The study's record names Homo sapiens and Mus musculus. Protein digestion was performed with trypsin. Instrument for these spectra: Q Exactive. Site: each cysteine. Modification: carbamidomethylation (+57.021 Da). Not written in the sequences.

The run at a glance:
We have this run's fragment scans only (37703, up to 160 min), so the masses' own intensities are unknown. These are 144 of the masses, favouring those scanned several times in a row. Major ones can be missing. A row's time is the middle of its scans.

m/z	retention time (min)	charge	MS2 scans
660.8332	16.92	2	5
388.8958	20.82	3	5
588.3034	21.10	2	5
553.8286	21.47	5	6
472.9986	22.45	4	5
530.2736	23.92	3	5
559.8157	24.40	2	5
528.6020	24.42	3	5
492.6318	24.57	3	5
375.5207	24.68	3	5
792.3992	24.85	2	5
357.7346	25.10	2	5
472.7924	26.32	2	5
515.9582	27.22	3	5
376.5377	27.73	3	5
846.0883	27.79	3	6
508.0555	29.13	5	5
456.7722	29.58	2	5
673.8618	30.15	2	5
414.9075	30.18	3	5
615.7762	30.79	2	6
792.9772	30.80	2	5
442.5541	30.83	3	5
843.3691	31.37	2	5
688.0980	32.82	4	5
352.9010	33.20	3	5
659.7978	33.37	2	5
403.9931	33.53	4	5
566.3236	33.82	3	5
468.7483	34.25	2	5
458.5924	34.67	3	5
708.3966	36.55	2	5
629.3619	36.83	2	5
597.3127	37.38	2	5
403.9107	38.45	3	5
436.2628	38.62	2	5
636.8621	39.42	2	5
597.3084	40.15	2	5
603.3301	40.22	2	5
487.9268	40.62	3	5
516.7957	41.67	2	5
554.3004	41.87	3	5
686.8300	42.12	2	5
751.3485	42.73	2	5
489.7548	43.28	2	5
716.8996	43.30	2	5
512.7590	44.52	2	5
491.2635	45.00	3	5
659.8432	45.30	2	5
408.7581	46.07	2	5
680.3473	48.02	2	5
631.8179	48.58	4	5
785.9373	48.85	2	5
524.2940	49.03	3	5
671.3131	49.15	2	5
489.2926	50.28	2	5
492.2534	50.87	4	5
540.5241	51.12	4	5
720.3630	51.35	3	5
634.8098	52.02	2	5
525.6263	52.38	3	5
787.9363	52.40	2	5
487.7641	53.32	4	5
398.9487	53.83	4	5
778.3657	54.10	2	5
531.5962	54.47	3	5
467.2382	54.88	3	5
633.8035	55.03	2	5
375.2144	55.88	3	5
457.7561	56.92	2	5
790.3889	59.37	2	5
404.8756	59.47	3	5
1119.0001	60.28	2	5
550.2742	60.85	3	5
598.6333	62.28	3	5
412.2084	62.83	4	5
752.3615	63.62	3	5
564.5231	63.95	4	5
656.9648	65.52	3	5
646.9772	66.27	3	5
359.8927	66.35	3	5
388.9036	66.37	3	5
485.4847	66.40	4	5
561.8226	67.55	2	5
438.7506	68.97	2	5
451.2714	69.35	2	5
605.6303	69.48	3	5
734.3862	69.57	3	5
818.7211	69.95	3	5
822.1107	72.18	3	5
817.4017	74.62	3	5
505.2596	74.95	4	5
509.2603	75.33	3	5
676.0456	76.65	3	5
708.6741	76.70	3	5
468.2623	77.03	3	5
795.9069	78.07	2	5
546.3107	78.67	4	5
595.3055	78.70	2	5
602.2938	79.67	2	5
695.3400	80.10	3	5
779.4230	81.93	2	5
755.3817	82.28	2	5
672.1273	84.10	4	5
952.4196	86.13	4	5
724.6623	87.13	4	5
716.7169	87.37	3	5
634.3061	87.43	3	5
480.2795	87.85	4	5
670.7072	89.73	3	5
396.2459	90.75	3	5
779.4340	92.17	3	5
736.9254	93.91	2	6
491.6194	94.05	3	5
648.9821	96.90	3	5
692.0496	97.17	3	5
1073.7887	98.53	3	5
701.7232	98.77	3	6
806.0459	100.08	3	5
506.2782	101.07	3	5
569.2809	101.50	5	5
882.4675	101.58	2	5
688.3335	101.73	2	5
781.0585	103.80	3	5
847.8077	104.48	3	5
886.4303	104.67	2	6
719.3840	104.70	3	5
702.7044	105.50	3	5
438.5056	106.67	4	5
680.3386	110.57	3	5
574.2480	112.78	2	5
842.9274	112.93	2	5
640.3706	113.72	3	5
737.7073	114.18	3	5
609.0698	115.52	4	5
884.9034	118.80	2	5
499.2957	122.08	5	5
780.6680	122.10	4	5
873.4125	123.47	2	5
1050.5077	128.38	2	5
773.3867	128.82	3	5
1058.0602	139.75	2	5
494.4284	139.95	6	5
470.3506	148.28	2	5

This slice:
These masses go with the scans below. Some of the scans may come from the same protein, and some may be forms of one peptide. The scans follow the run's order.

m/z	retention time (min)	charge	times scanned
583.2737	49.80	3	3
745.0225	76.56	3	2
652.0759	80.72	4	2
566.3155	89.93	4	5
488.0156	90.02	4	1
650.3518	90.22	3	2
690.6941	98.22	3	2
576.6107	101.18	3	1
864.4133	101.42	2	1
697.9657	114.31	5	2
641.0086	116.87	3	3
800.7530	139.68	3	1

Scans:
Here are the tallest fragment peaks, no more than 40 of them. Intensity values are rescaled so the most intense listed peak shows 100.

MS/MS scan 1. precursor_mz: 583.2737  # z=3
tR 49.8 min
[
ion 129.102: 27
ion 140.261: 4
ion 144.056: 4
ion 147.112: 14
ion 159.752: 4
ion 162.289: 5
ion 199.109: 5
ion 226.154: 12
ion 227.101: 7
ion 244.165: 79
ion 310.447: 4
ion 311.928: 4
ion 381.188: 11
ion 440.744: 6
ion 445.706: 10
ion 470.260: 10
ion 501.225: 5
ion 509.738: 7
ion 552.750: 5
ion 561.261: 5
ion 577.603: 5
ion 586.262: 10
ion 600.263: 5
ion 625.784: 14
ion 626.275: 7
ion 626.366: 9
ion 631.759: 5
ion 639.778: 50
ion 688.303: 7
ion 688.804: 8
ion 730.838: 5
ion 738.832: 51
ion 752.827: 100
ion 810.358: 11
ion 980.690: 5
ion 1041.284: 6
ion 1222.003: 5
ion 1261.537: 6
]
Marked peaks: y(1)-H2O = 129.102, y(1) = 147.112, int(EP-CO) = 199.109, y(2)-H2O = 226.154, int(EP) = 227.101, y(2) = 244.165, b(6)²⁺ = 381.188, b(7)²⁺ = 445.706, y(4) = 470.260, b(8)-NH3²⁺ = 501.225, b(8)²⁺ = 509.738, precursor-NH3³⁺ = 577.603, b(10)²⁺ = 639.778, b(11)²⁺ = 688.303, b(11)²⁺ iso1 = 688.804, b(12)²⁺ = 752.827
Rank 1: FGERRDEQMEPEPK, probability 99%
Protein: Pentatricopeptide repeat-containing protein 1, mitochondrial (PTCD1, O75127)

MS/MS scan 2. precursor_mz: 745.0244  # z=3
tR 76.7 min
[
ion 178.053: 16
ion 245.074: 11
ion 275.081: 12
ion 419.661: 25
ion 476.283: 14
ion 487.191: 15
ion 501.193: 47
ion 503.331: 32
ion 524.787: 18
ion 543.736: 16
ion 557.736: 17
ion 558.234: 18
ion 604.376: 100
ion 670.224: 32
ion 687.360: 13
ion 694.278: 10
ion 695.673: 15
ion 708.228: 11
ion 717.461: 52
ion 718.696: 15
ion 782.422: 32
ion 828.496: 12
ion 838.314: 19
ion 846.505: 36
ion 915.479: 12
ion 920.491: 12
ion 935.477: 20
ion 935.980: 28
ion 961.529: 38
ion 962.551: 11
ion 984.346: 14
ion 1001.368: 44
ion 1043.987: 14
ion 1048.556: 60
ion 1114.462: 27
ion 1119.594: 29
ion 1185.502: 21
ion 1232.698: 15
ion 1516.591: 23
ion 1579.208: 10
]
Marked peaks: int(DE) = 245.074, b(2) = 275.081, b(7)²⁺ = 419.661, b(8)²⁺ = 501.193, y(4) = 503.331, y(9)²⁺ = 524.787, b(9)²⁺ = 557.736, b(9)²⁺ iso1 = 558.234, y(5) = 604.376, b(5) = 670.224, b(12)²⁺ = 694.278, y(6) = 717.461, y(14)²⁺ = 782.422, y(7)-H2O = 828.496, b(7) = 838.314, y(7) = 846.505, y(16)²⁺ = 915.479, y(8) = 961.529, b(8)-NH3 = 984.346, b(8) = 1001.368, b(18)²⁺ = 1043.987, y(9) = 1048.556, b(9) = 1114.462, y(10) = 1119.594, b(10) = 1185.502, y(11) = 1232.698, b(13) = 1516.591
Rank 1: CNEEHPAYLASDEITTVRK, probability 99%
Protein: Dynamin-like GTPase OPA1, mitochondrial (OPA1, O60313)

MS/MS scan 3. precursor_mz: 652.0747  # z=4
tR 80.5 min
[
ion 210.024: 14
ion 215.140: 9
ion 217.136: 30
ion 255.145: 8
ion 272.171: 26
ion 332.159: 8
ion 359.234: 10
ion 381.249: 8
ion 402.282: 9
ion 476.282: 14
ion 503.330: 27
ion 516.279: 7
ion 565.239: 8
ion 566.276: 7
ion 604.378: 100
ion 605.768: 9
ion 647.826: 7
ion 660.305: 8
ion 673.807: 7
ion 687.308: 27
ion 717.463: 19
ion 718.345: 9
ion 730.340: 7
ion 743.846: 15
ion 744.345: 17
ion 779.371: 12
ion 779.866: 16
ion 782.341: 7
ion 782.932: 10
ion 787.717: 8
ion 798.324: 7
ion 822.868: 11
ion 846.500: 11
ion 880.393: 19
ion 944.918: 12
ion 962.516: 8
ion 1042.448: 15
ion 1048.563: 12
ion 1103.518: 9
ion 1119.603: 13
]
Compared with scan 2, this peptide measures about 372.22 Da heavier. Shared peaks include that scan's y(4), y(5), y(6), y(7), y(9) and y(10). Moved by the same mass, divided by the ion's charge: scan 2's b(5) to 1042.448 (b(8) here), b(7)²⁺ to 605.768 (b(10)²⁺ here), b(8)²⁺ to 687.308 (b(11)²⁺ here), b(9)²⁺ to 743.846 (b(12)²⁺ here), b(12)²⁺ to 880.393 (b(15)²⁺ here).
Marked peaks: int(IT) = 215.140, a(2) = 217.136, int(PAY) = 332.159, y(6)²⁺ = 359.234, y(3) = 402.282, y(4) = 503.330, y(9)-NH3²⁺ = 516.279, y(5) = 604.378, b(10)²⁺ = 605.768, precursor-NH3⁴⁺ = 647.826, b(11)²⁺ = 687.308, y(6) = 717.463, b(12)²⁺ = 743.846, b(12)²⁺ iso1 = 744.345, b(13)²⁺ = 779.371, y(20)³⁺ = 787.717, b(14)²⁺ = 822.868, y(7) = 846.500, b(15)²⁺ = 880.393, b(16)²⁺ = 944.918, b(8) = 1042.448, y(9) = 1048.563, y(10) = 1119.603
Rank 1: MLKCNEEHPAYLASDEITTVRK, probability 99%
Protein: Dynamin-like GTPase OPA1, mitochondrial (OPA1, O60313)

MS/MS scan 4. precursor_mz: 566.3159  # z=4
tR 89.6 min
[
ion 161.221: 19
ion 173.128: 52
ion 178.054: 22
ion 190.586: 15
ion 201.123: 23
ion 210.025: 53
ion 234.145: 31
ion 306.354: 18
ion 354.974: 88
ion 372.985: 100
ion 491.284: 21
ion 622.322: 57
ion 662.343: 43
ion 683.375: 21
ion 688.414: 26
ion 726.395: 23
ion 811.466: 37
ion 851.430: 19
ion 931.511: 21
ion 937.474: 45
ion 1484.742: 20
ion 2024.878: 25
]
Marked peaks: y(2) = 234.145, y(4) = 491.284, y(5) = 622.322, y(12)²⁺ = 662.343, y(13)²⁺ = 726.395, b(8) = 811.466, y(8) = 937.474
Rank 1: KSIQSGPLKISSVSEVMKESK, probability 90%
Protein: MICOS complex subunit MIC60 (IMMT, Q16891)

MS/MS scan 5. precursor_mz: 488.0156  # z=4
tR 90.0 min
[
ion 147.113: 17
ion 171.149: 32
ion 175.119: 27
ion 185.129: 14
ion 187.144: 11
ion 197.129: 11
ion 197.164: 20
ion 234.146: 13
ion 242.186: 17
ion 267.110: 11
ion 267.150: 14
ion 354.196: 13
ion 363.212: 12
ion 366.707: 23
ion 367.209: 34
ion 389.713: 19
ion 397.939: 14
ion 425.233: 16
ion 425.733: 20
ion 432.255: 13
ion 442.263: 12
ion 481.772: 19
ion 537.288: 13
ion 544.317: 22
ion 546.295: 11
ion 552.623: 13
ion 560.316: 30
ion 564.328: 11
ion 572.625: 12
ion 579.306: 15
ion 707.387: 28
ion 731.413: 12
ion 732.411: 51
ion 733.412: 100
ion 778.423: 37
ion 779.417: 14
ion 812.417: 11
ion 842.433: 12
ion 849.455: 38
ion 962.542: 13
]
Marked peaks: a(2) = 171.149, y(1) = 175.119, y(5)²⁺ = 354.196, y(6)²⁺ = 389.713, y(7)²⁺ = 425.233, y(3) = 432.255, b(4) = 442.263, y(8)²⁺ = 481.772, y(9)-H2O²⁺ = 537.288, y(9)²⁺ = 546.295, y(4) = 560.316, y(5) = 707.387, y(6) = 778.423, y(7) = 849.455, y(8) = 962.542
Rank 1: VVKDLSSEELAAFQKER, probability 99%
Protein: Large ribosomal subunit protein uL11m (MRPL11, Q9Y3B7)

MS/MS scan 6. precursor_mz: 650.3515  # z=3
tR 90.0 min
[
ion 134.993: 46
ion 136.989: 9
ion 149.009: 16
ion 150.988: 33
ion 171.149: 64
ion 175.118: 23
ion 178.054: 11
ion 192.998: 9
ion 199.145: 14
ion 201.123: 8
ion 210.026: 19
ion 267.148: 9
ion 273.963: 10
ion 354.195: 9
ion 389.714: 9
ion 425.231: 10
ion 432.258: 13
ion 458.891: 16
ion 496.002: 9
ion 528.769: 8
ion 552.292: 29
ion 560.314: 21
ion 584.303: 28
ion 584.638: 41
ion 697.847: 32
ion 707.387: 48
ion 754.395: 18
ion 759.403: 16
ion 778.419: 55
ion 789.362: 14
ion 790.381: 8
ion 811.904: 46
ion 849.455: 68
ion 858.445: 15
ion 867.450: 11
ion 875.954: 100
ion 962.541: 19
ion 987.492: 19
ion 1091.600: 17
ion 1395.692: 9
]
The same neutral mass as scan 5, in a different charge state and at about the same time. Shared peaks include scan 5's y(4), y(5), y(5)²⁺, y(6), y(6)²⁺, y(7), y(7)²⁺ and y(8).
Marked peaks: a(2) = 171.149, y(1) = 175.118, b(2) = 199.145, int(LS) = 201.123, y(5)²⁺ = 354.195, y(6)²⁺ = 389.714, y(7)²⁺ = 425.231, y(3) = 432.258, y(4) = 560.314, y(15)³⁺ = 584.303, y(15)³⁺ iso1 = 584.638, y(12)²⁺ = 697.847, y(5) = 707.387, y(13)²⁺ = 754.395, b(14)²⁺ = 759.403, y(6) = 778.419, y(14)²⁺ = 811.904, y(7) = 849.455, b(8) = 858.445, y(15)-NH3²⁺ = 867.450, y(15)²⁺ = 875.954, y(8) = 962.541, b(9) = 987.492
Rank 1: VVKDLSSEELAAFQKER, probability 99%
Protein: Large ribosomal subunit protein uL11m (MRPL11, Q9Y3B7)

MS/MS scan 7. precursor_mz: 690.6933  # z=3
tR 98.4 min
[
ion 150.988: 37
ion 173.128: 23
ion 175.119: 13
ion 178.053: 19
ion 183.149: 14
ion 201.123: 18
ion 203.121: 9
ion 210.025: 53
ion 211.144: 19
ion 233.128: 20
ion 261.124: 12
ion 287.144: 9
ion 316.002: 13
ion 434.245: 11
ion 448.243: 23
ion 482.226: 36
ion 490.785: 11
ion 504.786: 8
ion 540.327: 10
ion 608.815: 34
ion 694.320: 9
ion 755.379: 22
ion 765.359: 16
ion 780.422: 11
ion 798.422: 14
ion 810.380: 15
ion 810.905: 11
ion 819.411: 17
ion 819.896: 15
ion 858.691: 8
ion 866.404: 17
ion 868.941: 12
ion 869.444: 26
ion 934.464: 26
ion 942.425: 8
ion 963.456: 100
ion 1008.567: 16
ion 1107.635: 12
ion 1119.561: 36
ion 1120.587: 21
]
Marked peaks: y(1) = 175.119, b(9)²⁺ = 448.243, y(8)²⁺ = 482.226, b(10)²⁺ = 504.786, y(5) = 694.320, y(6) = 765.359, b(8)-H2O = 780.422, b(8) = 798.422, y(7) = 866.404, y(16)²⁺ = 869.444, y(8) = 963.456, b(10) = 1008.567, b(11) = 1107.635
Rank 1: FGKHGGTIPIVPTAEFQDR, probability 90%
Protein: Glutamate dehydrogenase 1, mitochondrial (GLUD1, P00367)

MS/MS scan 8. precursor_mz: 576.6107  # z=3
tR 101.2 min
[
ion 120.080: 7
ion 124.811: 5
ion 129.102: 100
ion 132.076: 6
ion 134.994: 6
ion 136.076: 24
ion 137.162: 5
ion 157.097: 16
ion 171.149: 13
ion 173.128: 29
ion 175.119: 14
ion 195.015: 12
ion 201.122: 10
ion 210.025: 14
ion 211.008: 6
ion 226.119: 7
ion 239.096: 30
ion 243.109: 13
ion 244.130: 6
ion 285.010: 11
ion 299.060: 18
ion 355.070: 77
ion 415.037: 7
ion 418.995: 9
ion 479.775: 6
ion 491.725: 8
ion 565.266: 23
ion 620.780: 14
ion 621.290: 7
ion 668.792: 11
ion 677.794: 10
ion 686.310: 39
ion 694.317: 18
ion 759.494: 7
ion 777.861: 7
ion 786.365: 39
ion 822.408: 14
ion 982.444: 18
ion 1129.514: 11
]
Marked peaks: Imm-F = 120.080, a(2) = 129.102, b(2) = 157.097, int(SI-CO) = 173.128, y(1) = 175.119, int(SI) = 201.122, b(3)-H2O = 226.119, int(NQ) = 243.109, b(3) = 244.130, y(7)²⁺ = 491.725, y(4) = 565.266, y(9)-NH3²⁺ = 620.780, y(10)-NH3²⁺ = 677.794, y(10)²⁺ = 686.310, y(5) = 694.317, y(12)-NH3²⁺ = 777.861, y(12)²⁺ = 786.365, y(6) = 822.408, y(7) = 982.444, y(8) = 1129.514
Rank 1: GVSINQFCKEFNER, probability 99%
Protein: Large ribosomal subunit protein uL11m (MRPL11, Q9Y3B7)

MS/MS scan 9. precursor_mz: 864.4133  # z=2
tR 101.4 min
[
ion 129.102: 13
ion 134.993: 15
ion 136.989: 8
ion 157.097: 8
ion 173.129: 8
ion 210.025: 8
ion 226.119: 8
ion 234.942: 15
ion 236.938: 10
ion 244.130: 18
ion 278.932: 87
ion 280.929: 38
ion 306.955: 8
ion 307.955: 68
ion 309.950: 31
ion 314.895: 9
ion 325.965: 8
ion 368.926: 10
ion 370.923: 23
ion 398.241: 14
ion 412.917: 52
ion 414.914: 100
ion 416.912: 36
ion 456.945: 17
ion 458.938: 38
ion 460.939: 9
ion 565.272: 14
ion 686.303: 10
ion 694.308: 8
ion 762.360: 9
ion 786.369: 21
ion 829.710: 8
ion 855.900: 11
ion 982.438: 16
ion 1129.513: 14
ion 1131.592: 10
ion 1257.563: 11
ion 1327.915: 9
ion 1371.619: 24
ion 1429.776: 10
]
The same neutral mass as scan 8, in a different charge state and at about the same time. Shared peaks include that scan's b(2), b(3), y(4), y(5), y(7), y(8), y(10)²⁺ and y(12)²⁺.
Marked peaks: a(2) = 129.102, b(2) = 157.097, b(3)-H2O = 226.119, b(3) = 244.130, y(4) = 565.272, y(10)²⁺ = 686.303, y(5) = 694.308, y(12)²⁺ = 786.369, precursor-NH3²⁺ = 855.900, y(7) = 982.438, y(8) = 1129.513, y(9) = 1257.563, y(10) = 1371.619
Rank 1: GVSINQFCKEFNER, probability 99%
Protein: Large ribosomal subunit protein uL11m (MRPL11, Q9Y3B7)

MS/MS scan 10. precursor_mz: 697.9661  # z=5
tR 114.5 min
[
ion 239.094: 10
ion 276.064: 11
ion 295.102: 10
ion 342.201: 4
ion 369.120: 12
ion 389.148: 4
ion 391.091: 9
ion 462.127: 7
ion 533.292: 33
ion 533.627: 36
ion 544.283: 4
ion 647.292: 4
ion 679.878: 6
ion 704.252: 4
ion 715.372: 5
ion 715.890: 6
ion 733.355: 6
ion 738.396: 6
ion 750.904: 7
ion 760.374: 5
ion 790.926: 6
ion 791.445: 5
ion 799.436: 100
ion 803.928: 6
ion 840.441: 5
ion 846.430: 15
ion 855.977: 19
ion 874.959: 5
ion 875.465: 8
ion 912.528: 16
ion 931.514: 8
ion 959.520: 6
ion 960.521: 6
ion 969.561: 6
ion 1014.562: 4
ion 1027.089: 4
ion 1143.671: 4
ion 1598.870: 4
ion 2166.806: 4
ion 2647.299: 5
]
Marked peaks: int(DC) = 276.064, int(DIL) = 342.201, int(CDI) = 389.148, int(DCD) = 391.091, int(ADCD) = 462.127, y(15)³⁺ = 533.292, y(15)³⁺ iso1 = 533.627, y(5) = 544.283, y(12)²⁺ = 679.878, b(7) = 733.355, y(14)²⁺ = 750.904, y(15)-NH3²⁺ = 790.926, y(15)²⁺ = 799.436, b(8) = 846.430, y(16)²⁺ = 855.977, y(17)²⁺ = 912.528, b(9) = 959.520, b(9) iso1 = 960.521, y(9) = 1014.562
Rank 1: AKPYEGSILEADCDILIPAASEKQLTKSNAPR, probability 90%
Protein: Glutamate dehydrogenase 1, mitochondrial (GLUD1, P00367)

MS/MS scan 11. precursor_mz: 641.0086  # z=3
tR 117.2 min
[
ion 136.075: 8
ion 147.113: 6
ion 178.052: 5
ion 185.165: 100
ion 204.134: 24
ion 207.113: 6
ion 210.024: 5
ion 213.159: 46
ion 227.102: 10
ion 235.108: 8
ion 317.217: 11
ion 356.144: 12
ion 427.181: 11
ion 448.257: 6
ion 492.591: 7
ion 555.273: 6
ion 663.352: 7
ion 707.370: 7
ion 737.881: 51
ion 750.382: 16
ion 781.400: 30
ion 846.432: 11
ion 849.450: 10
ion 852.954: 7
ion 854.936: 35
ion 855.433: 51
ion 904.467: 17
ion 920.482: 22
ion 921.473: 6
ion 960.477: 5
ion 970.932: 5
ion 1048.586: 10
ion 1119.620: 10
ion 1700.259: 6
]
Marked peaks: y(1) = 147.113, a(2) = 185.165, y(2) = 204.134, int(FS-CO) = 207.113, b(2) = 213.159, int(PE) = 227.102, int(FS) = 235.108, y(3) = 317.217, int(PEE) = 356.144, int(PEEA) = 427.181, y(4) = 448.257, int(PEEAK) = 555.273, y(6) = 663.352, y(14)²⁺ = 737.881, y(7) = 750.382, y(15)²⁺ = 781.400, y(8) = 849.450, y(16)²⁺ = 854.936, b(8)-H2O = 855.433, y(17)²⁺ = 904.467, y(9) = 920.482, y(10) = 1048.586, y(11) = 1119.620
Rank 1: IVFSPEEAKAVSSQMIGK, probability 99%
Protein: Succinate--CoA ligase [ADP-forming] subunit beta, mitochondrial (SUCLA2, Q9P2R7)

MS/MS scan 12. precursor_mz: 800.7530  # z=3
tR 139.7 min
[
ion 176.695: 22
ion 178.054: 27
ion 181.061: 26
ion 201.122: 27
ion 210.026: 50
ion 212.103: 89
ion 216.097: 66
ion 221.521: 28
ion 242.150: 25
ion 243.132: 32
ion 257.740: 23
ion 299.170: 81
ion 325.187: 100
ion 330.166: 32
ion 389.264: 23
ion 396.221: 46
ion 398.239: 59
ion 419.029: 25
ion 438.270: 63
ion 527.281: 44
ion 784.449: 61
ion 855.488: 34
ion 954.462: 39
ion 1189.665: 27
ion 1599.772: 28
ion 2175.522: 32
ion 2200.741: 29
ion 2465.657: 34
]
Marked peaks: none
Rank 1: no peptide assigned

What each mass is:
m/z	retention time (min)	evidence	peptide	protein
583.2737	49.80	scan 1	FGERRDEQMEPEPK	PTCD1
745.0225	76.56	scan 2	CNEEHPAYLASDEITTVRK	OPA1
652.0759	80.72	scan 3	MLKCNEEHPAYLASDEITTVRK	OPA1
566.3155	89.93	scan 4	KSIQSGPLKISSVSEVMKESK	IMMT
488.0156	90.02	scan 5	VVKDLSSEELAAFQKER	MRPL11
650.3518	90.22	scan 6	VVKDLSSEELAAFQKER	MRPL11
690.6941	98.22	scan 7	FGKHGGTIPIVPTAEFQDR	GLUD1
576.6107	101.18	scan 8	GVSINQFCKEFNER	MRPL11
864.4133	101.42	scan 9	GVSINQFCKEFNER	MRPL11
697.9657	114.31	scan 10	AKPYEGSILEADCDILIPAASEKQLTKSNAPR	GLUD1
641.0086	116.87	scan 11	IVFSPEEAKAVSSQMIGK	SUCLA2
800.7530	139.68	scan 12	not assigned	-

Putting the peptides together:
- Scans 2 and 3: 2 peptides of Dynamin-like GTPase OPA1, mitochondrial (OPA1, O60313). These scans cover residues 798-819 of its 960 residues.
- Scans 5, 6, 8 and 9: 2 peptides of Large ribosomal subunit protein uL11m (MRPL11, Q9Y3B7). These scans cover residues 43-56 and 155-171 of its 192 residues.
- Scans 7 and 10: 2 peptides of Glutamate dehydrogenase 1, mitochondrial (GLUD1, P00367). These scans cover residues 364-395 and 478-496 of its 558 residues.